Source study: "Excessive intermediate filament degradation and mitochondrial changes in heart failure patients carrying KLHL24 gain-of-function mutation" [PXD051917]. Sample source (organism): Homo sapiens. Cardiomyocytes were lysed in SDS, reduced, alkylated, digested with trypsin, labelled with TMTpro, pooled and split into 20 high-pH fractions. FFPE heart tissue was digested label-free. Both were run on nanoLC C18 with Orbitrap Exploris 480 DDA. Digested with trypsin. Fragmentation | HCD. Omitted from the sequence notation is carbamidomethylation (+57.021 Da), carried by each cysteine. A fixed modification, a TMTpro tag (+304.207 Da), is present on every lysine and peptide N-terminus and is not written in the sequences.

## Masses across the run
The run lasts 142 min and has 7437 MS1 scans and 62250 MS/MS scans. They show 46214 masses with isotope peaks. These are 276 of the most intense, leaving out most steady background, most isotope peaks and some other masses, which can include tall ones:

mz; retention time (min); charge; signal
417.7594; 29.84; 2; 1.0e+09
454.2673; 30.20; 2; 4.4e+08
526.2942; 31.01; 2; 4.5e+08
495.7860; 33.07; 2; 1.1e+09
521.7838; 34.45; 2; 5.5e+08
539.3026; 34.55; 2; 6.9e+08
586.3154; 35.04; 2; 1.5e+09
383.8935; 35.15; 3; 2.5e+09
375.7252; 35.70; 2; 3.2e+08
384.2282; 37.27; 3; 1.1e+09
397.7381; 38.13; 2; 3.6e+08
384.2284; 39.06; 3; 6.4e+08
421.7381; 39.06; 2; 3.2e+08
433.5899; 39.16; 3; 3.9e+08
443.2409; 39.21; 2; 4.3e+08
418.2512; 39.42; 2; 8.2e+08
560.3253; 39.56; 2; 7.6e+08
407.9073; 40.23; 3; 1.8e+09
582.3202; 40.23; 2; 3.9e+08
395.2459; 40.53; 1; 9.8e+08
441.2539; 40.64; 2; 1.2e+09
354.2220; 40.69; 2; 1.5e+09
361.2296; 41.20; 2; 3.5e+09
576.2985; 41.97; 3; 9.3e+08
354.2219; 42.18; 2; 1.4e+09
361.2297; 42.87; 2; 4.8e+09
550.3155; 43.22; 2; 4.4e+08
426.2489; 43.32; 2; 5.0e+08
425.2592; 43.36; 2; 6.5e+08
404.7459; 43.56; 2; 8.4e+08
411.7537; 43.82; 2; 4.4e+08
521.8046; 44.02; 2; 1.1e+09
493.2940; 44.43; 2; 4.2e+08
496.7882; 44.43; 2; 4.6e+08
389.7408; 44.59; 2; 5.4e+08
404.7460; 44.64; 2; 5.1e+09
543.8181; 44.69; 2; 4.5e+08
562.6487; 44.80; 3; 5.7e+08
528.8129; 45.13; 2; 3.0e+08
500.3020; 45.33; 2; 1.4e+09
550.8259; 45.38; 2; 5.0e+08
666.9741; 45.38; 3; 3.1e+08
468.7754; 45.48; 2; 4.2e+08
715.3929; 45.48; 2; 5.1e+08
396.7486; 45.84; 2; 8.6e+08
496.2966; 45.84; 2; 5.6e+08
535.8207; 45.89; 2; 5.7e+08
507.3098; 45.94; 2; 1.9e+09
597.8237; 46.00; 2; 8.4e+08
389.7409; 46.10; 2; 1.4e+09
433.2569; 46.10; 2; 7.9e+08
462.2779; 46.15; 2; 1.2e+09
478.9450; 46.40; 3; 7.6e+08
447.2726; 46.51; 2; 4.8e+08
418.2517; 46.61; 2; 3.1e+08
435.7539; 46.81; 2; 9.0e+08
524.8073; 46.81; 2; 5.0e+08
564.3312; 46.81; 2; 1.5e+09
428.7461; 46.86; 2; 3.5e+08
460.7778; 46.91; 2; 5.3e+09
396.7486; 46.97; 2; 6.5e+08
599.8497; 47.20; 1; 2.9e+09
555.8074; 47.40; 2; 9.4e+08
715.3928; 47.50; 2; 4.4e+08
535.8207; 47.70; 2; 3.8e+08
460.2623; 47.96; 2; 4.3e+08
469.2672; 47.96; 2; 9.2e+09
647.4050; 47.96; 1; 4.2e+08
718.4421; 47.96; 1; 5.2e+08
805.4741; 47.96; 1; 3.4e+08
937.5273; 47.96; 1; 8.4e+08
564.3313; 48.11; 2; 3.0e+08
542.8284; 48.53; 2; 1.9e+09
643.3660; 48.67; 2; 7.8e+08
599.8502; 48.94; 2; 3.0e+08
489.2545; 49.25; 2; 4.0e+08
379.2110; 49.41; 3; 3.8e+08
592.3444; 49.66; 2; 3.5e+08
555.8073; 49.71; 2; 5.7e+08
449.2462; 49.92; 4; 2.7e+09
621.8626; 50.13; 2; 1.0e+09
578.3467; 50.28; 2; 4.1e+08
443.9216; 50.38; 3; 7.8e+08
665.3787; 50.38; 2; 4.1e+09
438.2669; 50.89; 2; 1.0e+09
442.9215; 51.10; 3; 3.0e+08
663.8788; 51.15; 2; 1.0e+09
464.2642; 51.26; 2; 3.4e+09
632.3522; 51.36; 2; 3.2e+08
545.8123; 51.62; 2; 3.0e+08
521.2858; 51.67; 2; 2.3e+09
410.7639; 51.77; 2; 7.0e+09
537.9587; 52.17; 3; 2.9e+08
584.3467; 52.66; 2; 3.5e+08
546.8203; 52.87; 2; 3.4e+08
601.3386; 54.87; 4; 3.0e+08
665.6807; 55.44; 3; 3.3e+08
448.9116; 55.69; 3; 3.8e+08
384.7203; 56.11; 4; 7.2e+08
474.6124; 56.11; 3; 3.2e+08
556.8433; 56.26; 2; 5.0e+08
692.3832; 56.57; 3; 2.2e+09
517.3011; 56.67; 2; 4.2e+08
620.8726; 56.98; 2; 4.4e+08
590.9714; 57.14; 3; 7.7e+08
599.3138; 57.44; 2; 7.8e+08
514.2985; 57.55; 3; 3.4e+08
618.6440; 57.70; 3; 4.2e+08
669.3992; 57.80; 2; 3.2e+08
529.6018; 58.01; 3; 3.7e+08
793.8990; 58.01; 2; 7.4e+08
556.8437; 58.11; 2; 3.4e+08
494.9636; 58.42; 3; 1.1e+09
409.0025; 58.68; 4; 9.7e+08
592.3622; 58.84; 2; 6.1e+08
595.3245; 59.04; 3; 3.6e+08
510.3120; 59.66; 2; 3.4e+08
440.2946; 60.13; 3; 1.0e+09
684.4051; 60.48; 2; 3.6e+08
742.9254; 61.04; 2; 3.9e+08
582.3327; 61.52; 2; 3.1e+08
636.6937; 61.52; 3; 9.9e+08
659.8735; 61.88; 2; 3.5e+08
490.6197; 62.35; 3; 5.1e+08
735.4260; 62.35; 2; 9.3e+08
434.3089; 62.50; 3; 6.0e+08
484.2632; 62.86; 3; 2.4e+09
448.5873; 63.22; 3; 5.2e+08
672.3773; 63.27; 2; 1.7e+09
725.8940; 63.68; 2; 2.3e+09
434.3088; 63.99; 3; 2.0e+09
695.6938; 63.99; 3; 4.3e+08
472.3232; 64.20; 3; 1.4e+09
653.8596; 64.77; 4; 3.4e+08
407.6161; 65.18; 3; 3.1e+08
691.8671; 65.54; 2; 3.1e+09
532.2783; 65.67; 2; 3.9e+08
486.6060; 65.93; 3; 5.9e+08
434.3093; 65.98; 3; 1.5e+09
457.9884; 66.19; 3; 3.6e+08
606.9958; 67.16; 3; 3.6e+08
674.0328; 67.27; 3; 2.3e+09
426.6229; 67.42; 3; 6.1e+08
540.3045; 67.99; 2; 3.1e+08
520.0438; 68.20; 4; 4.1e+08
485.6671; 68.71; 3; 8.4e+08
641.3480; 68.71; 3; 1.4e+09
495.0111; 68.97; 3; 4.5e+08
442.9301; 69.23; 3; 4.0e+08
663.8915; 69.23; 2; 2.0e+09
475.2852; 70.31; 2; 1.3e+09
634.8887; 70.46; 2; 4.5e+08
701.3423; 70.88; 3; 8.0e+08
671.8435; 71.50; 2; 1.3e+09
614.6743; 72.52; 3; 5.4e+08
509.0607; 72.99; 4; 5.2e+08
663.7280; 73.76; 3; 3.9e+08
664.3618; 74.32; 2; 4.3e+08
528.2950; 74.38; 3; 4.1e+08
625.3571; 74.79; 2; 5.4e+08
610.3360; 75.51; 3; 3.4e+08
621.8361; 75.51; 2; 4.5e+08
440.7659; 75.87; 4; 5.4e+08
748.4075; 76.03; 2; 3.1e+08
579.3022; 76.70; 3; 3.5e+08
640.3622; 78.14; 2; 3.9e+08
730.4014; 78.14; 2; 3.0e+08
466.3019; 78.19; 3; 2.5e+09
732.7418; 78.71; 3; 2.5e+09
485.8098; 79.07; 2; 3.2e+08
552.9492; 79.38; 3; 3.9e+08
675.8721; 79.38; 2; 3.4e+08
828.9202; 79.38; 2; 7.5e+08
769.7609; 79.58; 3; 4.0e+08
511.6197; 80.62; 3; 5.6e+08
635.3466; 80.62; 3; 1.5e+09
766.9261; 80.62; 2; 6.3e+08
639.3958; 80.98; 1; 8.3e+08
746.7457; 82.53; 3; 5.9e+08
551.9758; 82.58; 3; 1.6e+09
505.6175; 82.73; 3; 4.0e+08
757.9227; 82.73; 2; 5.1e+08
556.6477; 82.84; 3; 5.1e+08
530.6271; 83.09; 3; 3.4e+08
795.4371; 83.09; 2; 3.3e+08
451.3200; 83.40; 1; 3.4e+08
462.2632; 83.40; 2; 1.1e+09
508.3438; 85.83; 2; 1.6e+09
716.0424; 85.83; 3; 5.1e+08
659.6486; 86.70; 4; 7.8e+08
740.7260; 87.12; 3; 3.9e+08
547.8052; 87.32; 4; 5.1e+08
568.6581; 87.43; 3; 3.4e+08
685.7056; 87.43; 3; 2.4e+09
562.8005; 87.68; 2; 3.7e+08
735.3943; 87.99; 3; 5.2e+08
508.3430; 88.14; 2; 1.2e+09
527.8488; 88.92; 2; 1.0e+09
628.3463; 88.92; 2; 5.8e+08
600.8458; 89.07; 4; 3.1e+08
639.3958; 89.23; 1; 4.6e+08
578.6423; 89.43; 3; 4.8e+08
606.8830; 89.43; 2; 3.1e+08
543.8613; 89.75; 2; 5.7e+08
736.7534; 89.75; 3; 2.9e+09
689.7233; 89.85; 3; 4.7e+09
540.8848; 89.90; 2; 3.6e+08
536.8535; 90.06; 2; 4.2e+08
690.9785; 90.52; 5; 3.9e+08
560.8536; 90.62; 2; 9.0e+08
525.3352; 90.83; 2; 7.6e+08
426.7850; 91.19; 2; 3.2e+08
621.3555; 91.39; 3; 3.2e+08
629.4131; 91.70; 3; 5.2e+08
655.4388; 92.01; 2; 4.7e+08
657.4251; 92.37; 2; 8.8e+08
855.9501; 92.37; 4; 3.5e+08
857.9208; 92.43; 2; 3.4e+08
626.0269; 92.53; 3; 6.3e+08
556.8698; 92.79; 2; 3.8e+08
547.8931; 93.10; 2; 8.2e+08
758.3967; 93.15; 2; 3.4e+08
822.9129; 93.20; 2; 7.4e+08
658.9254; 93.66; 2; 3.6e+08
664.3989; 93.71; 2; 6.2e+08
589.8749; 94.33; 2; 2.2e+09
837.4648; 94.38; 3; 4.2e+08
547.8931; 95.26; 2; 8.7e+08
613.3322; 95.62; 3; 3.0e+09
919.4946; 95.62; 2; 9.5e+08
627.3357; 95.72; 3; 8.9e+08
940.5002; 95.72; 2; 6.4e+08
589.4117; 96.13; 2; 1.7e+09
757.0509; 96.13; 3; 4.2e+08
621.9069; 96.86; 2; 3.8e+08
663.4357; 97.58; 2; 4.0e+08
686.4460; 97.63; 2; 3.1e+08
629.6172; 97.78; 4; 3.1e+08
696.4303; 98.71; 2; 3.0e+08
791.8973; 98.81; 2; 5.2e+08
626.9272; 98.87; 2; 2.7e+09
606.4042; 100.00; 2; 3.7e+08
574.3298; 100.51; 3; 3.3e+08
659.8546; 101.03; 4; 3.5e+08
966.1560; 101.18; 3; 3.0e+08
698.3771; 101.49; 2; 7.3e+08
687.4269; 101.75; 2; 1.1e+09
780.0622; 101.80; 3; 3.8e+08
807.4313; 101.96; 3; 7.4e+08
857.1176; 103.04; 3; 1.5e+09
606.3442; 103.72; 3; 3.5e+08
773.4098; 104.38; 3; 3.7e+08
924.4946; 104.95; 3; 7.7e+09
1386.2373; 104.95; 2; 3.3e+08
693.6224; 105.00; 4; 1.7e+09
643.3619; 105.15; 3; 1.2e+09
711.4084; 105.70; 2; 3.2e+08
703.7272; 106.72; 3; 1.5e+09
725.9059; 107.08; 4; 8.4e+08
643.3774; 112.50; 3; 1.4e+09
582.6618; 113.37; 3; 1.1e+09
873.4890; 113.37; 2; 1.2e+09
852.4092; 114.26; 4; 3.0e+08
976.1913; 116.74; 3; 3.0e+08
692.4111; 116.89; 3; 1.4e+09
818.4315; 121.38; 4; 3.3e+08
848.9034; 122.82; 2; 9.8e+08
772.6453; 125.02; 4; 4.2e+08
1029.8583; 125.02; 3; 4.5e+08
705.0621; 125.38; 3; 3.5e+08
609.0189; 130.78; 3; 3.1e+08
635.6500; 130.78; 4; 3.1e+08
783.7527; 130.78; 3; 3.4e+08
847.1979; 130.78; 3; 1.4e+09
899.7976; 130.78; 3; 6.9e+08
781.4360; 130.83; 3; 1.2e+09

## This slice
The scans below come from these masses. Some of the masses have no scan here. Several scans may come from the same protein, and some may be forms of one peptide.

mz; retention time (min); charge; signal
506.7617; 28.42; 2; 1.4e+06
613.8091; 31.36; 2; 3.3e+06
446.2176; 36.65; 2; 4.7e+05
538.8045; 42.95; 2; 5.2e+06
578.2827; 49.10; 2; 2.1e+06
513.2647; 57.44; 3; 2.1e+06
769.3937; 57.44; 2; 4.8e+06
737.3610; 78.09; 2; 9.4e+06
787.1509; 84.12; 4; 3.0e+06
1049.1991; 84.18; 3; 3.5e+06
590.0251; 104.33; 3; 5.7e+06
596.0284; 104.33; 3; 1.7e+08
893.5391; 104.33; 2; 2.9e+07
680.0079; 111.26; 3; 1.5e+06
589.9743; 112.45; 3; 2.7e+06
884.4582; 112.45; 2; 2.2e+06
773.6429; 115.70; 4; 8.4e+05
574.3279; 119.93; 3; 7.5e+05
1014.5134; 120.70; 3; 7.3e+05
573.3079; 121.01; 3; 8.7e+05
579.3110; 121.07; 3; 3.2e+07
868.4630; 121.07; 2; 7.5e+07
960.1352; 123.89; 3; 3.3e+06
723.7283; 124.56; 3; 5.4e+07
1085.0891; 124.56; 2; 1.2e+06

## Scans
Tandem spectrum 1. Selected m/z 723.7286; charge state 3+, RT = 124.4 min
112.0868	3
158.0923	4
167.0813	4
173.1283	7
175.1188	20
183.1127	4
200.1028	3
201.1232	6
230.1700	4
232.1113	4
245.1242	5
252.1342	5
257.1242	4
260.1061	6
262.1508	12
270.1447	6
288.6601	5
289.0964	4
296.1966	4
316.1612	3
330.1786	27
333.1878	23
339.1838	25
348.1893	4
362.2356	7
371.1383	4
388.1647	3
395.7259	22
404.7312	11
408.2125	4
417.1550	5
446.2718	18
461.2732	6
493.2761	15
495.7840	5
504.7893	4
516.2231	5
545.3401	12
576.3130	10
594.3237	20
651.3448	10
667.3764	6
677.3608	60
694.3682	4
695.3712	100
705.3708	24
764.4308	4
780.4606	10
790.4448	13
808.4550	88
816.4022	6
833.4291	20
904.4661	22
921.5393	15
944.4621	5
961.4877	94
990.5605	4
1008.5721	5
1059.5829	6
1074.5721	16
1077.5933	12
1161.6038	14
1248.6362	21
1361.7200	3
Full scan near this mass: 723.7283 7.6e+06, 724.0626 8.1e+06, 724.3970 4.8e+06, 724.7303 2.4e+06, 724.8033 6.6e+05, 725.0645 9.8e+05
Labelled peaks:
mz,ion
112.0868,immonium R-NH3
158.0923,y1-NH3
173.1283,int(LS-CO)
175.1188,y1
183.1127,int(LS-H2O)
200.1028,int(AQ)
201.1232,int(LS)
232.1113,int(CV-CO)
245.1242,y2-NH3
257.1242,int(GAQ)
260.1061,int(CV)
262.1508,y2
289.0964,int(QC)
316.1612,y3-NH3
333.1878,y3
362.2356,b1
388.1647,int(QCV)
408.2125,y7-H2O^2+
417.1550,int(GAQC)
446.2718,y4
493.2761,b2
545.3401,y5
576.3130,b3-H2O
594.3237,b3
667.3764,a4
677.3608,b4-H2O
695.3712,b4
705.3708,y6
780.4606,a5
790.4448,b5-H2O
808.4550,b5
816.4022,y7-NH3
833.4291,y7
904.4661,y8
921.5393,b6
944.4621,y9-NH3
961.4877,y9
990.5605,b7-H2O
1008.5721,b7
1074.5721,y10
1077.5933,b8-H2O
1161.6038,y11
1248.6362,y12
1361.7200,y13
Candidate peptides:
* GMTTLLSSLGAQCVIASR (high)
From: 2,4-dienoyl-CoA reductase [(3E)-enoyl-CoA-producing], mitochondrial (DECR1, Q16698)

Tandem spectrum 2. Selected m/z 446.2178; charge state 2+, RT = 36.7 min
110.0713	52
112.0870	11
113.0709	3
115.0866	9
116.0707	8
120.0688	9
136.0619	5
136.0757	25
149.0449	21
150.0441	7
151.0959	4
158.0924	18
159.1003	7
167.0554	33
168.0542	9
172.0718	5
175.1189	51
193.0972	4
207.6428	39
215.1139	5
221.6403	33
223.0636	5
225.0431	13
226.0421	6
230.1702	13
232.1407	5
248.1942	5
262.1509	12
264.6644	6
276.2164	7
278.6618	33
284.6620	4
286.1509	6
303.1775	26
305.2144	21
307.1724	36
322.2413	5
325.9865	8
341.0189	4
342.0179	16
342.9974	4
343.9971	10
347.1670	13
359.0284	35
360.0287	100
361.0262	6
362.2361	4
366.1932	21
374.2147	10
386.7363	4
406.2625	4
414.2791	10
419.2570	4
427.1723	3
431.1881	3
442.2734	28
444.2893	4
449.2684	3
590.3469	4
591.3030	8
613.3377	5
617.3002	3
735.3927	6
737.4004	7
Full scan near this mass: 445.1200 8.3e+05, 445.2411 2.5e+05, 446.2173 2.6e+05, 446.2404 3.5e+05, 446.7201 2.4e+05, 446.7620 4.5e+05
Labelled peaks: no assignments
Candidate peptides: unknown

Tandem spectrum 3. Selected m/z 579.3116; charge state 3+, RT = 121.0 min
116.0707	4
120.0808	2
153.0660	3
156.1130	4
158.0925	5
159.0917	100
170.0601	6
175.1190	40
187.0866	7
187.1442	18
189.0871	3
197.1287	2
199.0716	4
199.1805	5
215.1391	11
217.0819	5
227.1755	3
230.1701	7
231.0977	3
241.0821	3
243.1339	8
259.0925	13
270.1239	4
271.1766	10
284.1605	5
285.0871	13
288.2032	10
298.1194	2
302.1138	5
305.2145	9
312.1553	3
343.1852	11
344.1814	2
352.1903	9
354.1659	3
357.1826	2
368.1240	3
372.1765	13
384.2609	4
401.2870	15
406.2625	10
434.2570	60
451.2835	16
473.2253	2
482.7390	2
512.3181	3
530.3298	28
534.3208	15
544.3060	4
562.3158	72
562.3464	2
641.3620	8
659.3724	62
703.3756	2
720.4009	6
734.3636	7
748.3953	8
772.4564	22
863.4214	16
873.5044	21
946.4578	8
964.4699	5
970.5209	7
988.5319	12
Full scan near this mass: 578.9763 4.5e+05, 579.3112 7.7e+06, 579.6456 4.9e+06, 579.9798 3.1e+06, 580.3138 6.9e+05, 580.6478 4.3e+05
Labelled peaks:
mz,ion
158.0925,y1-NH3
159.0917,immonium W
175.1190,y1
187.1442,int(TI-CO)
189.0871,int(DT-CO)
197.1287,int(TI-H2O)
199.0716,int(DT-H2O)
199.1805,int(LI-CO)
215.1391,int(TI)
217.0819,int(DT)
227.1755,int(LI)
231.0977,int(EE-CO)
241.0821,int(EE-H2O)
243.1339,int(IE)
259.0925,int(EE)
271.1766,y2-NH3
288.2032,y2
302.1138,int(WD)
305.2145,cleaved tag
344.1814,int(TIE)
354.1659,int(IEE-H2O)
372.1765,int(IEE)
384.2609,y3-NH3
401.2870,y3
406.2625,a1
434.2570,b1
473.2253,int(TIEE)
512.3181,y4-H2O
530.3298,y4
534.3208,a2
544.3060,b2-H2O
562.3158,b2
641.3620,y5-H2O
659.3724,y5
720.4009,a3
748.3953,b3
772.4564,y6
863.4214,b4
873.5044,y7
946.4578,b5-H2O
964.4699,b5
970.5209,y8-H2O
988.5319,y8
Candidate peptides:
* EQWDTIEELIR (high)
From: 2,4-dienoyl-CoA reductase [(3E)-enoyl-CoA-producing], mitochondrial (DECR1, Q16698)

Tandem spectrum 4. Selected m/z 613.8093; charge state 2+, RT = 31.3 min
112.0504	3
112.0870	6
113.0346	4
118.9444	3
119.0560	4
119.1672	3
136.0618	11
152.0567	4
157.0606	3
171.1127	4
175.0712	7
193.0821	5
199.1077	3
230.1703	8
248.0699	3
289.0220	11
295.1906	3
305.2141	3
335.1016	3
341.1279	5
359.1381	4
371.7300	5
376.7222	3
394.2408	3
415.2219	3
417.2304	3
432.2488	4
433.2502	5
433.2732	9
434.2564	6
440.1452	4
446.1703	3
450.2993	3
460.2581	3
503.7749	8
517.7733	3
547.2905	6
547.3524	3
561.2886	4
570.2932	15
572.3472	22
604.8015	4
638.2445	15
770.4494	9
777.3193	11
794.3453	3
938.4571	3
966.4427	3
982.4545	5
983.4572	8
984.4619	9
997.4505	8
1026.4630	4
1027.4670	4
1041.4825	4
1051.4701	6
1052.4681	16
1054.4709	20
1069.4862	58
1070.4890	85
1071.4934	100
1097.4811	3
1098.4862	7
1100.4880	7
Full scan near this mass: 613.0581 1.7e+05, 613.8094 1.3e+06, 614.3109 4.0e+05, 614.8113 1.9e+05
Labelled peaks:
mz,ion
112.0870,immonium R-NH3
175.0712,y2-H2O
193.0821,y2
305.2141,cleaved tag
394.2408,b4^2+
433.2732,b1
440.1452,y4
517.7733,b6^2+
561.2886,b7^2+
572.3472,b2-NH3
604.8015,precursor-H2O^2+
638.2445,y6
770.4494,b4-NH3
777.3193,y7-NH3
794.3453,y7
Candidate peptides:
* QRPTCSSS (fairly high)
From: Isoform 3 of Seipin (BSCL2, Q96G97-4) (or a close relative)

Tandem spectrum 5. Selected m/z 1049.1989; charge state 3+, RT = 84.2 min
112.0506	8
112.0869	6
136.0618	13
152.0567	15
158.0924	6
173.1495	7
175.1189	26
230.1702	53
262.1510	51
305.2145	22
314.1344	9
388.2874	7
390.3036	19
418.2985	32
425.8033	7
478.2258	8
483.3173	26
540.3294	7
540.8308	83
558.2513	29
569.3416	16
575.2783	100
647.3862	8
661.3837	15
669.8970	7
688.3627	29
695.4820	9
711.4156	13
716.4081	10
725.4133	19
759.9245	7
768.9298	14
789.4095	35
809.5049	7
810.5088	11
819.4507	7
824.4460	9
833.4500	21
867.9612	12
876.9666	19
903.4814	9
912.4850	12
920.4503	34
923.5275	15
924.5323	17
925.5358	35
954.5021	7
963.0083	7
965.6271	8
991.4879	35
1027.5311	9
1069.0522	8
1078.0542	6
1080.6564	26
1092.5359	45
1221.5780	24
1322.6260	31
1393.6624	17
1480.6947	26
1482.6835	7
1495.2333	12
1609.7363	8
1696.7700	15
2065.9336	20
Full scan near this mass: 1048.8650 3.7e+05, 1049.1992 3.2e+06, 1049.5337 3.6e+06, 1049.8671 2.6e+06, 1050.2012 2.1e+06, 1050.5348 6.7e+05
Labelled peaks:
mz,ion
112.0869,immonium R-NH3
158.0924,y1-NH3
175.1189,y1
262.1510,y2
305.2145,cleaved tag
314.1344,int(PSE)
390.3036,a1
418.2985,b1
425.8033,b2^2+
478.2258,y4
483.3173,b3^2+
540.8308,b4^2+
558.2513,y5-NH3
569.3416,b5^2+
575.2783,y5
661.3837,b7^2+
688.3627,y6
716.4081,b8-H2O^2+
725.4133,b8^2+
759.9245,b9-H2O^2+
768.9298,b9^2+
789.4095,y7
824.4460,b10-H2O^2+
833.4500,b10^2+
867.9612,b11-H2O^2+
876.9666,b11^2+
903.4814,b12-H2O^2+
912.4850,b12^2+
920.4503,y8
954.5021,b13-NH3^2+
963.0083,b13^2+
965.6271,b3
991.4879,y9
1027.5311,b14^2+
1069.0522,b15-H2O^2+
1078.0542,b15^2+
1080.6564,b4
1092.5359,y10
1221.5780,y11
1322.6260,y12
1393.6624,y13
1480.6947,y14
1609.7363,y15
1696.7700,y16
2065.9336,y20
Candidate peptides:
* IKDDGPSQSESATETAMTLPSESR (high)
From: Leucine-rich repeat-containing protein 40 (LRRC40, Q9H9A6)

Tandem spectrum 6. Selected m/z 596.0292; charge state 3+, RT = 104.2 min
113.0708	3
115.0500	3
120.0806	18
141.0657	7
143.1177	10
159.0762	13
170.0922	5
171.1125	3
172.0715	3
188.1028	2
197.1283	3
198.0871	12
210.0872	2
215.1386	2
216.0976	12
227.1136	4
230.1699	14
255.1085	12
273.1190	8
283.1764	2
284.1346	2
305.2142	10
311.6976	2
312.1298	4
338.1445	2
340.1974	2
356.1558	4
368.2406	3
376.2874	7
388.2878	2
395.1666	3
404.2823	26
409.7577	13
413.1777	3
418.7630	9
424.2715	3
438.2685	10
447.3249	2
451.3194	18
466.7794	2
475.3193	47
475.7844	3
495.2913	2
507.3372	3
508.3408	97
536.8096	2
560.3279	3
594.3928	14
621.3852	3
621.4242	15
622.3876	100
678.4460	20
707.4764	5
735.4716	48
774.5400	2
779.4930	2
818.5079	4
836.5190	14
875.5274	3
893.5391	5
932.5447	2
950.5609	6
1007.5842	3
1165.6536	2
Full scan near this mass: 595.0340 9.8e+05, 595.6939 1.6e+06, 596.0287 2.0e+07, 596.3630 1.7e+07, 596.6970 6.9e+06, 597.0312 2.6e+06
Labelled peaks:
mz,ion
115.0500,int(GG)
120.0806,immonium F
141.0657,int(TG-H2O)
143.1177,int(GL-CO)
159.0762,int(TG)
171.1125,int(GL)
172.0715,int(GGG)
197.1283,int(IT-H2O)
198.0871,int(TGG-H2O)
215.1386,int(IT)
216.0976,int(TGG)
273.1190,int(TGGG)
305.2142,cleaved tag
376.2874,a1
404.2823,b1
409.7577,y6-H2O^2+
418.7630,y6^2+
438.2685,y7-H2O^2+
447.3249,a2
451.3194,y1
466.7794,y8-H2O^2+
475.3193,b2
475.7844,y8^2+
508.3408,y2
594.3928,a3
621.4242,y3
622.3876,b3
678.4460,y4
707.4764,a4
735.4716,b4
779.4930,y5
818.5079,b5-H2O
836.5190,b5
875.5274,b6-H2O
893.5391,b6
932.5447,b7-H2O
950.5609,b7
1007.5842,b8
1165.6536,b10
Candidate peptides:
* VAFITGGGTGLGK (high)
From: 2,4-dienoyl-CoA reductase [(3E)-enoyl-CoA-producing], mitochondrial (DECR1, Q16698)

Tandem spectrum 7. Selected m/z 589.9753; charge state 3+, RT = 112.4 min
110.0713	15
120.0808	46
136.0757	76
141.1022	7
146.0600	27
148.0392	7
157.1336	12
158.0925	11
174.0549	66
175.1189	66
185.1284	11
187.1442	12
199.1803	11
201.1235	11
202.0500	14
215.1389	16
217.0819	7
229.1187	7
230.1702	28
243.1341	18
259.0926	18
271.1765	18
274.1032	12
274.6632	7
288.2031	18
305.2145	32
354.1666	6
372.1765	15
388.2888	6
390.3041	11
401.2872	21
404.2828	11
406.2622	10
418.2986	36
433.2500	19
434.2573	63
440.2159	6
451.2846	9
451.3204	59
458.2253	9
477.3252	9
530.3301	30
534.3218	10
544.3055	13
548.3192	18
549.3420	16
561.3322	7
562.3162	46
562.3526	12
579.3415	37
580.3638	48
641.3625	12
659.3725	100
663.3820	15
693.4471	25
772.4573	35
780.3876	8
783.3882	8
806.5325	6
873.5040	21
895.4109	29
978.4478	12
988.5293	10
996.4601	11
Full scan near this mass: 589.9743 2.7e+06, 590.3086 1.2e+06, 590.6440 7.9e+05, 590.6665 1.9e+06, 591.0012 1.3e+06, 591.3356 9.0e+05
Relative to scan 3, this peptide measures about 31.99 Da heavier. The peaks in common include scan 3's y1, y2, y3, y4, y5, y6, y7 and y8. Shifted by that mass: scan 3's b3 to 780.3876, b4 to 895.4109, b5 to 996.4601.
Labelled peaks:
mz,ion
158.0925,y1-NH3
175.1189,y1
271.1765,y2-NH3
288.2031,y2
305.2145,cleaved tag
354.1666,int(IEE-H2O)
372.1765,int(IEE)
401.2872,y3
406.2622,a1
434.2573,b1
530.3301,y4
534.3218,a2
544.3055,b2-H2O
562.3162,b2
641.3625,y5-H2O
659.3725,y5
772.4573,y6
780.3876,b3
873.5040,y7
895.4109,b4
978.4478,b5-H2O
988.5293,y8
996.4601,b5
Candidate peptides:
* EQW[Dioxidation]DTIEELIR (fairly high)
From: 2,4-dienoyl-CoA reductase [(3E)-enoyl-CoA-producing], mitochondrial (DECR1, Q16698)

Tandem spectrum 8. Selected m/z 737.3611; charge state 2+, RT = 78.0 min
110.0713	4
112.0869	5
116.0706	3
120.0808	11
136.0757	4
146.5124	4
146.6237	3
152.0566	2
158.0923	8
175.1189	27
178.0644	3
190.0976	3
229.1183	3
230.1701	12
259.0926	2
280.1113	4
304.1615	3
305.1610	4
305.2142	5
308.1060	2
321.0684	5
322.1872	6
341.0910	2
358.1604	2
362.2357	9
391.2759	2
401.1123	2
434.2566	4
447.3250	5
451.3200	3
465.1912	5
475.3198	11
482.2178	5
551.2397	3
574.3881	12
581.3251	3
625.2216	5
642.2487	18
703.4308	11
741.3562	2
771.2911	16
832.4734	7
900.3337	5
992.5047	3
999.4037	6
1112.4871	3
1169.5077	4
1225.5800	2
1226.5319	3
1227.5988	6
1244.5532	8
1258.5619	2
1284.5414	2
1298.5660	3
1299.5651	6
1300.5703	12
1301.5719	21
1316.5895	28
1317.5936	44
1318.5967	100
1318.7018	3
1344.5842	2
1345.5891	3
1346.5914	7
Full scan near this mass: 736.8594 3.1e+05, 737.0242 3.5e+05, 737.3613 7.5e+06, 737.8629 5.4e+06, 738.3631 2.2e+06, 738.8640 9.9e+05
Labelled peaks:
mz,ion
112.0869,immonium R-NH3
120.0808,immonium F
158.0923,y1-NH3
175.1189,y1
305.1610,y2-NH3
305.2142,cleaved tag
322.1872,y2
358.1604,int(VEE)
362.2357,b1
447.3250,a2
465.1912,y3-NH3
475.3198,b2
482.2178,y3
574.3881,b3
625.2216,y4-NH3
642.2487,y4
703.4308,b4
771.2911,y5
832.4734,b5
900.3337,y6
992.5047,b6
999.4037,y7
1112.4871,y8
Candidate peptides:
* GIVEECCFR (high)
From: Insulin-like growth factor 2 (IGF2, P01344)

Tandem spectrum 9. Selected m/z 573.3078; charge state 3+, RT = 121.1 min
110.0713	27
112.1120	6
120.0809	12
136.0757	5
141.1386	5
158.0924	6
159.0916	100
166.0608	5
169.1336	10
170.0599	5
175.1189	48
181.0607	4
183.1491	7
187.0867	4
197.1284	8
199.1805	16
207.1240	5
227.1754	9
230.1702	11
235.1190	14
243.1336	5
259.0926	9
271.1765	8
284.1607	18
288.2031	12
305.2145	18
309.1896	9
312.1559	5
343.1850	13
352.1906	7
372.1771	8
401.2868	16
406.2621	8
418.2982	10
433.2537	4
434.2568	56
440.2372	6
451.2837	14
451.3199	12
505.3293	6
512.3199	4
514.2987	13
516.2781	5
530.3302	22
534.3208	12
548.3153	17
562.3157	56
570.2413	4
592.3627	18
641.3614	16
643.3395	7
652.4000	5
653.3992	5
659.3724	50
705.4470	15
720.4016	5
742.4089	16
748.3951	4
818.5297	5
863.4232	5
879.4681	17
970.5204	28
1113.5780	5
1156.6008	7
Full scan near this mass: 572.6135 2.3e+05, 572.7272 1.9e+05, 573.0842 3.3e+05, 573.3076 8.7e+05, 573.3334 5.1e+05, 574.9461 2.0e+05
Relative to scan 3, this peptide measures about 18.01 Da lighter. The peaks in common include scan 3's b2, b3, b4, y1, y2, y3, y4 and y5. Shifted by that mass: that scan's y8 to 970.5204.
Labelled peaks:
mz,ion
158.0924,y1-NH3
159.0916,immonium W
169.1336,int(T[Dehydrated]I-CO)
175.1189,y1
197.1284,int(T[Dehydrated]I)
199.1805,int(LI-CO)
227.1754,int(LI)
243.1336,int(IE)
259.0926,int(EE)
271.1765,y2-NH3
288.2031,y2
305.2145,cleaved tag
312.1559,int(DT[Dehydrated]I)
372.1771,int(IEE)
401.2868,y3
406.2621,a1
434.2568,b1
512.3199,y4-H2O
530.3302,y4
534.3208,a2
562.3157,b2
641.3614,y5-H2O
659.3724,y5
720.4016,a3
748.3951,b3
863.4232,b4
970.5204,y8
1156.6008,y9
Candidate peptides:
* EQWDT[Dehydrated]IEELIR (fairly high)
From: 2,4-dienoyl-CoA reductase [(3E)-enoyl-CoA-producing], mitochondrial (DECR1, Q16698)

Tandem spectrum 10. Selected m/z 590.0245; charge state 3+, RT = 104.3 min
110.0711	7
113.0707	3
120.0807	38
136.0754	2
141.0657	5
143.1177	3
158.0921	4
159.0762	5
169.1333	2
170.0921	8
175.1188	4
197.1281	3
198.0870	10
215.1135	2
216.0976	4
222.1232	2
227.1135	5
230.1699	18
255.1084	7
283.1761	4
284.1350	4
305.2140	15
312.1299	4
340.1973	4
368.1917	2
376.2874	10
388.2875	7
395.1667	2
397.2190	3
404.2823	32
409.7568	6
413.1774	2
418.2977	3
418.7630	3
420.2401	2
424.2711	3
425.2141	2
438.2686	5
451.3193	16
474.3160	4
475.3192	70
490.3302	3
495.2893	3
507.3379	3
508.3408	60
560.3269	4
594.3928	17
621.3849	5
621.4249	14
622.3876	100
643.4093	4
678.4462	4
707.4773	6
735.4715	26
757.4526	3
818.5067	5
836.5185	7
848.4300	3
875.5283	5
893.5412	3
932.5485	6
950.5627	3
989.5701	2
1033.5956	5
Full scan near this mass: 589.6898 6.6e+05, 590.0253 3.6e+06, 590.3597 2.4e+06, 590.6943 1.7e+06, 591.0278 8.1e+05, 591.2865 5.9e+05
Against scan 6, the neutral mass is about 18.01 Da lighter. The peaks in common include that scan's b2, b3, b4, y1, y2, y3, y4 and y6^2+. Shifted by that mass: that scan's b5 to 818.5067, b6 to 875.5283, b7 to 932.5485, b8 to 989.5701.
Labelled peaks:
mz,ion
113.0707,int(T[Dehydrated]G-CO)
120.0807,immonium F
141.0657,int(T[Dehydrated]G)
159.0762,int(GT)
169.1333,int(IT[Dehydrated]-CO)
197.1281,int(IT[Dehydrated])
198.0870,int(T[Dehydrated]GG)
216.0976,int(GGT)
255.1084,int(T[Dehydrated]GGG)
305.2140,cleaved tag
376.2874,a1
404.2823,b1
409.7568,y6-H2O^2+
418.7630,y6^2+
438.2686,y7-H2O^2+
451.3193,y1
475.3192,b2
490.3302,y2-H2O
508.3408,y2
594.3928,a3
621.4249,y3
622.3876,b3
678.4462,y4
707.4773,a4
735.4715,b4
818.5067,b5
836.5185,y6
875.5283,b6
893.5412,y7
932.5485,b7
950.5627,y8
989.5701,b8
1033.5956,y9
Candidate peptides:
* VAFIT[Dehydrated]GGGTGLGK (medium)
* VAFITGGGT[Dehydrated]GLGK (very low)
Too few site-determining ions to place the modification firmly.
From: 2,4-dienoyl-CoA reductase [(3E)-enoyl-CoA-producing], mitochondrial (DECR1, Q16698)

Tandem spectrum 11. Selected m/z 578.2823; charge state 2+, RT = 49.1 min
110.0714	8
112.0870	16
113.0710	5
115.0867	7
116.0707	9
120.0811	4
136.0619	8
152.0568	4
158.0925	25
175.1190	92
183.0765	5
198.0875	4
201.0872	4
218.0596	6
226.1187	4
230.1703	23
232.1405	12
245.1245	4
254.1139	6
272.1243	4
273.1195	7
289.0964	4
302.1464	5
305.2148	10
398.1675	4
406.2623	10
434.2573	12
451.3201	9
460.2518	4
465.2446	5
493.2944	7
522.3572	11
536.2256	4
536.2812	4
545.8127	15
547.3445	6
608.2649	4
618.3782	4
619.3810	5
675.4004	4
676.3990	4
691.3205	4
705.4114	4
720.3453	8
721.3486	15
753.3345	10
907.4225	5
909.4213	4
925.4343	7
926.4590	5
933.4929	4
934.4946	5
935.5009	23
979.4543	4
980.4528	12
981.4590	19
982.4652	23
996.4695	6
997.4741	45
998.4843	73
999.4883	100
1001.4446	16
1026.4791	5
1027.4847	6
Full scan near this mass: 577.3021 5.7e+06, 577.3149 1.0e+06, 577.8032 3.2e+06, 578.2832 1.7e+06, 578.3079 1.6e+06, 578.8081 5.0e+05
Labelled peaks:
mz,ion
112.0870,immonium R-NH3
158.0925,y1-NH3
175.1190,y1
273.1195,y2-NH3
289.0964,int(ACG)
305.2148,cleaved tag
460.2518,y4
465.2446,b1
536.2812,b2
691.3205,y6
753.3345,b4
Candidate peptides:
* CACGLDR (high)
From: Contactin-associated protein 1 (CNTNAP1, P78357)
Probable second peptide in the scan: ELAGCGSR/2 at m/z 577.30, with y5 536.2256, b2 547.3445, b3 618.3782, b4 675.4004, y7 720.3453

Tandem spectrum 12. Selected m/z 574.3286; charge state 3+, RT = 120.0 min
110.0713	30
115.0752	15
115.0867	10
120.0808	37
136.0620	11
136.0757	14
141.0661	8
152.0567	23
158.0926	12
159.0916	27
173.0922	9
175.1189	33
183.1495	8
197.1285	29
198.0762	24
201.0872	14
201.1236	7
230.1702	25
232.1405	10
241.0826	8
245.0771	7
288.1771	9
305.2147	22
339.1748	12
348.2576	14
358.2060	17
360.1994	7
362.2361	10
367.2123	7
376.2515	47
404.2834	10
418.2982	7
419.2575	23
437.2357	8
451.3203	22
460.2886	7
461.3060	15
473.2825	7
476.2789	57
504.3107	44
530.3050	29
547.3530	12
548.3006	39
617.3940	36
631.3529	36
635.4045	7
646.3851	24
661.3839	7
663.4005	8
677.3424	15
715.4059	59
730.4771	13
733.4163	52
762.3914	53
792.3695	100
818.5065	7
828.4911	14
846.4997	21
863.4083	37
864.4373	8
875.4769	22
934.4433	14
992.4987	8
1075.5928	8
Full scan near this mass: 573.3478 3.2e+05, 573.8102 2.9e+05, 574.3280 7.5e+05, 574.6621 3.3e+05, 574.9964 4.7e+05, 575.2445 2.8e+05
Labelled peaks:
mz,ion
158.0926,y1-NH3
175.1189,y1
232.1405,y2
305.2147,cleaved tag
360.1994,y3
362.2361,b1
473.2825,y4
476.2789,b2
530.3050,y5
547.3530,a3
631.3529,y6
646.3851,b4
715.4059,b5-H2O
733.4163,b5
762.3914,y7
818.5065,a6
828.4911,b6-H2O
846.4997,b6
875.4769,y8
1075.5928,y10
Candidate peptides:
* GNVASLIMTGLQGR (high)
From: Plexin-A2 (PLXNA2, O75051)

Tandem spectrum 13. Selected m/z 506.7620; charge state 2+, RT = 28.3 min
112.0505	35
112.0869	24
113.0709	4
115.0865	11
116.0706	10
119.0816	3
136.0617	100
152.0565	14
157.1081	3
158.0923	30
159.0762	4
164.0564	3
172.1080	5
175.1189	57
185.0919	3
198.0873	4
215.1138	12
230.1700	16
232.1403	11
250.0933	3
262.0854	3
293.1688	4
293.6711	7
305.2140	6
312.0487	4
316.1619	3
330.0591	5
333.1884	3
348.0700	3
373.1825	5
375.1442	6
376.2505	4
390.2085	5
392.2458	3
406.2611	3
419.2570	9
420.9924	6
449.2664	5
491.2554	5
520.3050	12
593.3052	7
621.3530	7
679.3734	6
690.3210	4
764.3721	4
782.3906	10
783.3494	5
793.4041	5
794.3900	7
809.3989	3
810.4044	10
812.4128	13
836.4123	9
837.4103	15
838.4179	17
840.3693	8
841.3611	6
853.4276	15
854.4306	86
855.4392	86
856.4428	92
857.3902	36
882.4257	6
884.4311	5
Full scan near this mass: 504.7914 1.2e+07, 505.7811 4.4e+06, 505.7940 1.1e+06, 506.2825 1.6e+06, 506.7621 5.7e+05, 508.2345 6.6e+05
Labelled peaks:
mz,ion
112.0869,immonium R-NH3
157.1081,y1-H2O
158.0923,y1-NH3
175.1189,y1
215.1138,y2-NH3
232.1403,y2
305.2140,cleaved tag
375.1442,y3-NH3
392.2458,b1
449.2664,b2
520.3050,b3
621.3530,b4
Candidate peptides:
* SGATCGR (high)
From: Methyl-CpG-binding domain protein 1 (MBD1, Q9UIS9)

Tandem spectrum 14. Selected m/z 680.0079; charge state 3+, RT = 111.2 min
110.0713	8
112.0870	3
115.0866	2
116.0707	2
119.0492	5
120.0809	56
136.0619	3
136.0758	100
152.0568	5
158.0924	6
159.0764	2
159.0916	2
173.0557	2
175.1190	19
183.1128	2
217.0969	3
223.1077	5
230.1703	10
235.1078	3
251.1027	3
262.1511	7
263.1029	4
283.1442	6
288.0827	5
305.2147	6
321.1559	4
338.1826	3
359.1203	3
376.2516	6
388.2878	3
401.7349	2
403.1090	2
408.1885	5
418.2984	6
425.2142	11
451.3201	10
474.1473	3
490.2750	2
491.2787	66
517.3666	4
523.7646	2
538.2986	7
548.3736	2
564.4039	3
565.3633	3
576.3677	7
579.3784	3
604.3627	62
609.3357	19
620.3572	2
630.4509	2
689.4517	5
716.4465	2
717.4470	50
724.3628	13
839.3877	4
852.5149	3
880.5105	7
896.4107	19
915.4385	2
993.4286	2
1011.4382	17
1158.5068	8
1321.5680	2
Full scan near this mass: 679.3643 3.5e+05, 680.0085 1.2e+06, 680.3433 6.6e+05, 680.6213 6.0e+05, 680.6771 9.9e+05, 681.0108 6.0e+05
Labelled peaks:
mz,ion
112.0870,immonium R-NH3
120.0809,immonium F
136.0758,immonium Y
158.0924,y1-NH3
173.0557,int(DG)
175.1190,y1
223.1077,int(SY-CO)
235.1078,int(FD-CO)
251.1027,int(SY)
263.1029,int(FD)
288.0827,int(DGD)
305.2147,cleaved tag
321.1559,y2-NH3
338.1826,y2
359.1203,int(GDDA)
376.2516,b1
403.1090,int(DGDD)
408.1885,y3-NH3
425.2142,y3
491.2787,b2
538.2986,y4
576.3677,a3
604.3627,b3
609.3357,y5
689.4517,a4
717.4470,b4
724.3628,y6
839.3877,y7
852.5149,a5
880.5105,b5
896.4107,y8
993.4286,y9-H2O
1011.4382,y9
1158.5068,y10
1321.5680,y11
Candidate peptides:
* ADILYFDGDDAISYR (high)
From: Contactin-associated protein 1 (CNTNAP1, P78357)

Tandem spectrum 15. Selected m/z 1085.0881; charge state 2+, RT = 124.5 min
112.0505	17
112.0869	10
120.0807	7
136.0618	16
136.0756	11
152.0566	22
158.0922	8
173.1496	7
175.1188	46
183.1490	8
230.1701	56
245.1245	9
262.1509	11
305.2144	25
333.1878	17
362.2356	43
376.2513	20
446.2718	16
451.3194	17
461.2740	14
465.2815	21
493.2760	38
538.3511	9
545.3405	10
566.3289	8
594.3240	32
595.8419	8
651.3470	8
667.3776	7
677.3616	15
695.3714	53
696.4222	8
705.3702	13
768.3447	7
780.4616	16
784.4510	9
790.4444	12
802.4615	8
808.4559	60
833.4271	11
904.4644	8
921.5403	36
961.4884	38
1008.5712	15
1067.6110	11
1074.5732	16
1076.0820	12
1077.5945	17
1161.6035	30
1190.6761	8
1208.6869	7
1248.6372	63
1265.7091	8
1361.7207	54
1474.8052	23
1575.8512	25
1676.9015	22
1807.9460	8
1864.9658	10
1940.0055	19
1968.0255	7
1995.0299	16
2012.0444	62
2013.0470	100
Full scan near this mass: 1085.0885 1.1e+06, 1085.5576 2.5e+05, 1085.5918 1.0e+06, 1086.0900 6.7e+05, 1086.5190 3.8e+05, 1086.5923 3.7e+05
The same neutral mass as scan 1, in a different charge state and at about the same time. Recurring here: that scan's y6, y7, y8, y9, y10, y11, y12 and y13.
Labelled peaks:
mz,ion
112.0869,immonium R-NH3
158.0922,y1-NH3
175.1188,y1
245.1245,y2-NH3
262.1509,y2
305.2144,cleaved tag
333.1878,y3
362.2356,b1
446.2718,y4
465.2815,a2
493.2760,b2
545.3405,y5
566.3289,a3
594.3240,b3
667.3776,a4
677.3616,b4-H2O
695.3714,b4
705.3702,y6
780.4616,a5
790.4444,b5-H2O
808.4559,b5
833.4271,y7
904.4644,y8
921.5403,b6
961.4884,y9
1008.5712,b7
1074.5732,y10
1076.0820,precursor-H2O^2+
1077.5945,b8-H2O
1161.6035,y11
1190.6761,b9-H2O
1208.6869,b9
1248.6372,y12
1265.7091,b10
1361.7207,y13
1474.8052,y14
1575.8512,y15
1676.9015,y16
1807.9460,y17
Candidate peptides:
* GMTTLLSSLGAQCVIASR (high)
From: 2,4-dienoyl-CoA reductase [(3E)-enoyl-CoA-producing], mitochondrial (DECR1, Q16698)

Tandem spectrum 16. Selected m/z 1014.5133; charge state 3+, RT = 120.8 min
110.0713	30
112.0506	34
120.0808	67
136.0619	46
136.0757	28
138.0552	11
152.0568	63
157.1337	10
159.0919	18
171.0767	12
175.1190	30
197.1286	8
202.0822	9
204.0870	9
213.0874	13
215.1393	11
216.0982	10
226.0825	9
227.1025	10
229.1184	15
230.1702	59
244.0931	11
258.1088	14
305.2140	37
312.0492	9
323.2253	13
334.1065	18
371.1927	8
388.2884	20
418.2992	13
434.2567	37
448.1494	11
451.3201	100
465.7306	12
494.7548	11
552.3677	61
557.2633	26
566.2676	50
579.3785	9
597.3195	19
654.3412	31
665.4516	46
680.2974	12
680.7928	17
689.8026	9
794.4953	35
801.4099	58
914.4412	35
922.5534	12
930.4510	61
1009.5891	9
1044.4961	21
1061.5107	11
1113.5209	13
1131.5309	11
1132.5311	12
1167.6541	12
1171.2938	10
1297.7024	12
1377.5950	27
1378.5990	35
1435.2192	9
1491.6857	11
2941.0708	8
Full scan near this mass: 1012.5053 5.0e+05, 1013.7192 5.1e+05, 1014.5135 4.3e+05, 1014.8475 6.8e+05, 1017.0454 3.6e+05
Labelled peaks:
mz,ion
120.0808,immonium F
136.0757,immonium Y
197.1286,int(LT-H2O)
202.0822,int(NS)
215.1393,int(LT)
216.0982,int(SQ)
226.0825,int(EN-H2O)
229.1184,int(DL)
244.0931,int(EN)
258.1088,int(QE)
305.2140,cleaved tag
334.1065,int(SMD)
371.1927,int(QEL)
434.2567,b1
448.1494,int(NSMD)
451.3201,y1
552.3677,y2
597.3195,b2
654.3412,b3
665.4516,y3
794.4953,y4
801.4099,b4
922.5534,y5
930.4510,b5
1009.5891,y6
1044.4961,b6
1113.5209,b7-H2O
1131.5309,b7
1132.5311,b7 M+1
1167.6541,y8
1377.5950,b9
1378.5990,b9 M+1
Candidate peptides:
* EYGFENSMDLAAIEGTSQELTK (high)
From: Synaptotagmin-like protein 5 (SYTL5, Q8TDW5)

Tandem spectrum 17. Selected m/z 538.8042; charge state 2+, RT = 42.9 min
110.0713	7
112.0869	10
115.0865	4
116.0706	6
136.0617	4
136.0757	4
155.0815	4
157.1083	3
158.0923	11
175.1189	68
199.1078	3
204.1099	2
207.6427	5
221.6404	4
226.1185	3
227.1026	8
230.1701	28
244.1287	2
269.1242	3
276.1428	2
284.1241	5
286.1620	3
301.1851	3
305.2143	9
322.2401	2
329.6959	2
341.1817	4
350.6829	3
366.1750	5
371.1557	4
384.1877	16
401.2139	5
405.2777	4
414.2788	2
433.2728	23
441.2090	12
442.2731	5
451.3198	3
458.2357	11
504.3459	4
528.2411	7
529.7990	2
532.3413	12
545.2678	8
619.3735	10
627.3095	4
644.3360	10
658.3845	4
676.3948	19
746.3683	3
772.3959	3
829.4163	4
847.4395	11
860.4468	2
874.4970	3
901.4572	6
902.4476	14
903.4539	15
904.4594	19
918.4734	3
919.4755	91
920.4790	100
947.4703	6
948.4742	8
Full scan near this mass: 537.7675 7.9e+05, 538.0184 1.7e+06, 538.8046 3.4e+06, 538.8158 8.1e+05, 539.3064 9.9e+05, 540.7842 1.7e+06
Labelled peaks:
mz,ion
112.0869,immonium R-NH3
157.1083,y1-H2O
158.0923,y1-NH3
175.1189,y1
226.1185,int(VSG-H2O)
244.1287,int(VSG)
284.1241,int(GPE)
305.2143,cleaved tag
341.1817,int(VSGP)
371.1557,int(SGPE)
384.1877,y3-NH3
401.2139,y3
405.2777,a1
433.2728,b1
441.2090,y4-NH3
458.2357,y4
504.3459,a2
528.2411,y5-NH3
529.7990,precursor-H2O^2+
532.3413,b2
545.2678,y5
619.3735,b3
627.3095,y6-NH3
644.3360,y6
658.3845,b4-H2O
676.3948,b4
Candidate peptides:
* QVSGPER (high)
From: Alpha-crystallin B chain (CRYAB, P02511)

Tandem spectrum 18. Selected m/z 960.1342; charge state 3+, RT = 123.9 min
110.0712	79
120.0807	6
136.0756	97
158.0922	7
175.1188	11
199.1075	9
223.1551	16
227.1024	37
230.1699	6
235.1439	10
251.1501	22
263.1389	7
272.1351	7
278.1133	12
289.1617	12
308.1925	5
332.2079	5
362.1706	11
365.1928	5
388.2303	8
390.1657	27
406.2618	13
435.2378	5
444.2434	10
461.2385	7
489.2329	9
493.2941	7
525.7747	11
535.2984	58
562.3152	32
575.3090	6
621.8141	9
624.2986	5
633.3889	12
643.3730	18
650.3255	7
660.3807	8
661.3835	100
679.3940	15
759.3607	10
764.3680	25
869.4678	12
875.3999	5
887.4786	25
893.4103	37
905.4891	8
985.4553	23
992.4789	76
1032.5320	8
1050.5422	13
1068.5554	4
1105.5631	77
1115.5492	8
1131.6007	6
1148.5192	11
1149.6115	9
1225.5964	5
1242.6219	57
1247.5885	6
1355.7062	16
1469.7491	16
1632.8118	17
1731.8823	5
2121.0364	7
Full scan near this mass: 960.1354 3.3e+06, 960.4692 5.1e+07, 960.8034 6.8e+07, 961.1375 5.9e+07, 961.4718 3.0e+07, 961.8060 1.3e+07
Labelled peaks: no assignments
Candidate peptides: not identified

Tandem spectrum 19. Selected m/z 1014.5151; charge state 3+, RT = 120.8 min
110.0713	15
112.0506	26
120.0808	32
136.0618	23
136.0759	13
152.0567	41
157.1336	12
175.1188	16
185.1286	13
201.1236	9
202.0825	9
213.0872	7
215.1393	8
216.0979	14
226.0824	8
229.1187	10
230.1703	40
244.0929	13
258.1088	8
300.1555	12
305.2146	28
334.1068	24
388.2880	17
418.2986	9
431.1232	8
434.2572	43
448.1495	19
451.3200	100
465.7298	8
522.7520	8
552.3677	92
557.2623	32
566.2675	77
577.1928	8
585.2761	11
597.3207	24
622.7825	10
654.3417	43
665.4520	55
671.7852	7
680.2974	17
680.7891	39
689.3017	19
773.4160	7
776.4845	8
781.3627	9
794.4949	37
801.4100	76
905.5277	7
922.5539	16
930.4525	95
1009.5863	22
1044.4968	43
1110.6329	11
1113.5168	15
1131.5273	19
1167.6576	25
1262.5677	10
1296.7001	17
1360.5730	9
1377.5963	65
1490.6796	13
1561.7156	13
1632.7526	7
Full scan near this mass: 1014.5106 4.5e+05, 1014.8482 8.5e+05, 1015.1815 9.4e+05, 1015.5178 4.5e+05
Same precursor as scan 16 and at about the same time. Shared peaks include scan 16's b9, y1, y2, y3, y4, y5, y6 and y8.
Labelled peaks:
mz,ion
120.0808,immonium F
136.0759,immonium Y
157.1336,int(LA-CO)
185.1286,int(LA)
201.1236,int(DL-CO)
202.0825,int(NS)
215.1393,int(LT)
216.0979,int(SQ)
226.0824,int(EN-H2O)
229.1187,int(DL)
244.0929,int(EN)
258.1088,int(QE)
300.1555,int(DLA)
305.2146,cleaved tag
334.1068,int(SMD)
434.2572,b1
448.1495,int(NSMD)
451.3200,y1
552.3677,y2
597.3207,b2
654.3417,b3
665.4520,y3
773.4160,a4
776.4845,y4-H2O
794.4949,y4
801.4100,b4
905.5277,y5-NH3
922.5539,y5
930.4525,b5
1009.5863,y6
1044.4968,b6
1110.6329,y7
1113.5168,b7-H2O
1131.5273,b7
1167.6576,y8
1262.5677,b8
1296.7001,y9
1360.5730,b9-NH3
1377.5963,b9
1490.6796,b10
1561.7156,b11
1632.7526,b12
Candidate peptides:
* EYGFENSMDLAAIEGTSQELTK (high)
From: Synaptotagmin-like protein 5 (SYTL5, Q8TDW5)

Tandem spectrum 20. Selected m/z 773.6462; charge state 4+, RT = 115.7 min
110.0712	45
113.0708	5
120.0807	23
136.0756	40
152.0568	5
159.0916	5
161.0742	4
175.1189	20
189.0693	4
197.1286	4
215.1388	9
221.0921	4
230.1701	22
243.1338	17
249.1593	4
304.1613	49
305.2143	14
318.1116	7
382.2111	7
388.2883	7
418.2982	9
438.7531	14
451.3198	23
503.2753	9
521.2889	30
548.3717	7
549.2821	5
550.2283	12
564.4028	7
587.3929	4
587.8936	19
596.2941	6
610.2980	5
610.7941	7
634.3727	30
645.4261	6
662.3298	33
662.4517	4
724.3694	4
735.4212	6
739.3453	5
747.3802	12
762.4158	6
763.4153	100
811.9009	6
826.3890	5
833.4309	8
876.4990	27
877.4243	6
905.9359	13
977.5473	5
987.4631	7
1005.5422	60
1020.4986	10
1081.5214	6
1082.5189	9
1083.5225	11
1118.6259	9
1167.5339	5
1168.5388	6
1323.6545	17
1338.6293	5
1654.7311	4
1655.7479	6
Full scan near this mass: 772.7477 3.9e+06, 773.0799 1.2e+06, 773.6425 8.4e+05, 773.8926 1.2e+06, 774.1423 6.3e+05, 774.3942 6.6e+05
Labelled peaks:
mz,ion
136.0756,immonium Y
161.0742,int(GM-CO)
175.1189,y1
189.0693,int(GM)
215.1388,int(IE-CO)
221.0921,int(YG)
243.1338,int(IE)
304.1613,y2
305.2143,cleaved tag
318.1116,int(GME)
503.2753,b2-H2O
521.2889,b2
549.2821,y6^2+
550.2283,y4
634.3727,b3
662.3298,y8^2+
735.4212,a4
747.3802,y10^2+
763.4153,b4
811.9009,y11^2+
876.4990,b5
877.4243,y12^2+
905.9359,y13^2+
977.5473,a6
987.4631,y14^2+
1005.5422,b6
1020.4986,int(PEKDMD)
1118.6259,b7
1323.6545,y8
Candidate peptides:
* TDIELEIYGMEGIPEKDMDER (fairly high)
From: BUB3-interacting and GLEBS motif-containing protein ZNF207 (ZNF207, O43670)

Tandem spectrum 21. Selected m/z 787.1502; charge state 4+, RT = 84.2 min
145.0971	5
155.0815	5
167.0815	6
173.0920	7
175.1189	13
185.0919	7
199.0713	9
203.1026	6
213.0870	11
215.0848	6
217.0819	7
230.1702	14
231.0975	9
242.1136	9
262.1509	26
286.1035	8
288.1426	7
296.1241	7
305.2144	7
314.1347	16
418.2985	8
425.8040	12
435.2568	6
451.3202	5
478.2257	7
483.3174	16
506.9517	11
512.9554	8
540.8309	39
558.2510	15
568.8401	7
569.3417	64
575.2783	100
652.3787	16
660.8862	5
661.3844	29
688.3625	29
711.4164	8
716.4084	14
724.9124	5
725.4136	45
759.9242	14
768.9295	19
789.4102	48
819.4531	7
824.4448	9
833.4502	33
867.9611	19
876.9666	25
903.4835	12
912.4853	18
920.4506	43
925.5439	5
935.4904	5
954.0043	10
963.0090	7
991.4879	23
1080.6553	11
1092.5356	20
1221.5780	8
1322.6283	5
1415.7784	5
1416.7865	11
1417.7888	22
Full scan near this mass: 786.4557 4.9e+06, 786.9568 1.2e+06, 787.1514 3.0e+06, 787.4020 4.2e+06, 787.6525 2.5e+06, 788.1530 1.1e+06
The same neutral mass as scan 5, in a different charge state and at about the same time. Shared peaks include scan 5's y5, y6, y7, y8, y9, y10, y11 and y12.
Labelled peaks:
mz,ion
145.0971,int(AT-CO)
155.0815,int(GP)
167.0815,int(PS-H2O)
173.0920,int(AT)
175.1189,y1
185.0919,int(PS)
199.0713,int(SE-H2O)
203.1026,int(TE-CO)
213.0870,int(TE-H2O)
217.0819,int(SE)
231.0975,int(TE)
242.1136,int(GPS)
262.1509,y2
288.1426,y5^2+
296.1241,int(PSE-H2O)
305.2144,cleaved tag
314.1347,int(PSE)
418.2985,b1
425.8040,b2^2+
478.2257,y4
483.3174,b3^2+
540.8309,b4^2+
558.2510,y5-NH3
569.3417,b5^2+
575.2783,y5
652.3787,b7-H2O^2+
661.3844,b7^2+
688.3625,y6
716.4084,b8-H2O^2+
725.4136,b8^2+
759.9242,b9-H2O^2+
768.9295,b9^2+
789.4102,y7
824.4448,b10-H2O^2+
833.4502,b10^2+
867.9611,b11-H2O^2+
876.9666,b11^2+
903.4835,b12-H2O^2+
912.4853,b12^2+
920.4506,y8
954.0043,b13-H2O^2+
963.0090,b13^2+
991.4879,y9
1080.6553,b4
1092.5356,y10
1221.5780,y11
1322.6283,y12
Candidate peptides:
* IKDDGPSQSESATETAMTLPSESR (high)
From: Leucine-rich repeat-containing protein 40 (LRRC40, Q9H9A6)

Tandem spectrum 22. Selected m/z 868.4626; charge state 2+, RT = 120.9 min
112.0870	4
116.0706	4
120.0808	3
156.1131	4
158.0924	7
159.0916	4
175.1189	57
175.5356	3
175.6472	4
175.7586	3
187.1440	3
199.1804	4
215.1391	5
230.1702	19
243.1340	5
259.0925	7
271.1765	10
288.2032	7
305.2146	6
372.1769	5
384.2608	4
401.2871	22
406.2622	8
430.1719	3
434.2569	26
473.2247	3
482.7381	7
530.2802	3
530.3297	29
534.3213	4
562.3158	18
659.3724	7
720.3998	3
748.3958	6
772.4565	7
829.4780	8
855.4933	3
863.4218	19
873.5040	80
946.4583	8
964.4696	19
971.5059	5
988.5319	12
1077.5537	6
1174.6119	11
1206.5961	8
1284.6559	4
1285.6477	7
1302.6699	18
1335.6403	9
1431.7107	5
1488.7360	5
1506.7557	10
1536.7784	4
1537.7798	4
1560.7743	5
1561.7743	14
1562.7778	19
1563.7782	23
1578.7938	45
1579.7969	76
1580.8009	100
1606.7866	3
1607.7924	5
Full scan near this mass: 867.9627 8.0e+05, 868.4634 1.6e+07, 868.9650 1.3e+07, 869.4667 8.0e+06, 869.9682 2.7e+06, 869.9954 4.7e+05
Same neutral mass as scan 3, at another charge and at about the same time. The peaks in common include that scan's y1, y2, y3, y4, y5, y6, y7 and y8.
Labelled peaks:
mz,ion
112.0870,immonium R-NH3
158.0924,y1-NH3
159.0916,immonium W
175.1189,y1
187.1440,int(TI-CO)
215.1391,int(TI)
243.1340,int(IE)
259.0925,int(EE)
271.1765,y2-NH3
288.2032,y2
305.2146,cleaved tag
372.1769,int(IEE)
384.2608,y3-NH3
401.2871,y3
406.2622,a1
430.1719,int(QWD)
434.2569,b1
473.2247,int(TIEE)
530.3297,y4
534.3213,a2
562.3158,b2
659.3724,y5
720.3998,a3
748.3958,b3
772.4565,y6
855.4933,y7-H2O
863.4218,b4
873.5040,y7
946.4583,b5-H2O
964.4696,b5
971.5059,y8-NH3
988.5319,y8
1077.5537,b6
1174.6119,y9
1206.5961,b7
1284.6559,y10-H2O
1285.6477,y10-NH3
1302.6699,y10
1335.6403,b8
Candidate peptides:
* EQWDTIEELIR (high)
From: 2,4-dienoyl-CoA reductase [(3E)-enoyl-CoA-producing], mitochondrial (DECR1, Q16698)

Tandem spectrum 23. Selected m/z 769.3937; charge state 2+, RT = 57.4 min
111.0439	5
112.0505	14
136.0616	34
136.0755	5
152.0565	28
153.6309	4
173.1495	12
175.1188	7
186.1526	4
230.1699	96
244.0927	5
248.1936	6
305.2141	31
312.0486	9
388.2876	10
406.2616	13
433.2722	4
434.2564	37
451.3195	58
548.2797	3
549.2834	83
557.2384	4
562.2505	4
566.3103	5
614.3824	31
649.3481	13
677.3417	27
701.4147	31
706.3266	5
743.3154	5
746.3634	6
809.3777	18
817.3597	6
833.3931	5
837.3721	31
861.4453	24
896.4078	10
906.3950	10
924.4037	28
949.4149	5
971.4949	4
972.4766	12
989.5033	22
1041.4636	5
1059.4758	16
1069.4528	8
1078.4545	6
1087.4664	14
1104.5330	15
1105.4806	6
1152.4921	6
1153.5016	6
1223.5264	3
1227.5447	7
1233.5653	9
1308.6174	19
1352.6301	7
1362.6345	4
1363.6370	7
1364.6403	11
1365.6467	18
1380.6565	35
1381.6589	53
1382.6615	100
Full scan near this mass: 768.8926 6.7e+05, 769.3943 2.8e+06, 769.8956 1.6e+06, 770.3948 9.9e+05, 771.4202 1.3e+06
Labelled peaks:
mz,ion
136.0755,immonium Y
244.0927,int(DQ)
305.2141,cleaved tag
406.2616,a1
434.2564,b1
451.3195,y1
549.2834,b2
614.3824,y2
649.3481,a3
677.3417,b3
701.4147,y3
809.3777,a4
837.3721,b4
861.4453,y4
896.4078,a5
906.3950,b5-H2O
924.4037,b5
971.4949,y5-H2O
972.4766,y5-NH3
989.5033,y5
1059.4758,a6
1069.4528,b6-H2O
1087.4664,b6
1104.5330,y6
Candidate peptides:
* EDQCSYK (high)
From: Protein cereblon (CRBN, Q96SW2)

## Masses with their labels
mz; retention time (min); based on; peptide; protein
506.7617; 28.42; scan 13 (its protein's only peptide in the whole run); SGATCGR; MBD1 (rests on one peptide)
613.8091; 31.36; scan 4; QRPTCSSS; BSCL2 (or a close relative)
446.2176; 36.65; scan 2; unassigned; -
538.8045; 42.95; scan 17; QVSGPER; CRYAB
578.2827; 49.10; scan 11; CACGLDR; CNTNAP1
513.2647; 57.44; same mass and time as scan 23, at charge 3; EDQCSYK; CRBN
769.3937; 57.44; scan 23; EDQCSYK; CRBN
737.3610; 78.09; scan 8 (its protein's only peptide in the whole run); GIVEECCFR; IGF2 (rests on one peptide)
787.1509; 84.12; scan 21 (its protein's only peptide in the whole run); IKDDGPSQSESATETAMTLPSESR; LRRC40 (rests on one peptide)
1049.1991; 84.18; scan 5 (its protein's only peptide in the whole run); IKDDGPSQSESATETAMTLPSESR; LRRC40 (rests on one peptide)
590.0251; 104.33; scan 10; VAFIT[Dehydrated]GGGTGLGK (site uncertain); DECR1
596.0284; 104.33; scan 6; VAFITGGGTGLGK; DECR1
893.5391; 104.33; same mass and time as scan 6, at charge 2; VAFITGGGTGLGK; DECR1
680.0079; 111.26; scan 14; ADILYFDGDDAISYR; CNTNAP1
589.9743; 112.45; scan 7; EQW[Dioxidation]DTIEELIR; DECR1
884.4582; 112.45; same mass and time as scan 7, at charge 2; EQW[Dioxidation]DTIEELIR; DECR1
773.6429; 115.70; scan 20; TDIELEIYGMEGIPEKDMDER; ZNF207
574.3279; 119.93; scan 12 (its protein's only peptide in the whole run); GNVASLIMTGLQGR; PLXNA2 (rests on one peptide)
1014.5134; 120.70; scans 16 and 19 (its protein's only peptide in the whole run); EYGFENSMDLAAIEGTSQELTK; SYTL5 (rests on one peptide)
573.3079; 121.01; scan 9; EQWDT[Dehydrated]IEELIR; DECR1
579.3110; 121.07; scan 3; EQWDTIEELIR; DECR1
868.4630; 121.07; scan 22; EQWDTIEELIR; DECR1
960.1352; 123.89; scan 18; unassigned; -
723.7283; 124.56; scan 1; GMTTLLSSLGAQCVIASR; DECR1
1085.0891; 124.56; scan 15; GMTTLLSSLGAQCVIASR; DECR1

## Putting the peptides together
- Scans 1, 3, 6, 7, 9, 10, 15 and 22: 3 peptides of 2,4-dienoyl-CoA reductase [(3E)-enoyl-CoA-producing], mitochondrial (DECR1, Q16698). These scans cover residues 61-91 and 320-330 of its 335 residues.
- Scans 11 and 14: 2 peptides of Contactin-associated protein 1 (CNTNAP1, P78357). These scans cover residues 172-186 and 715-721 of its 1384 residues.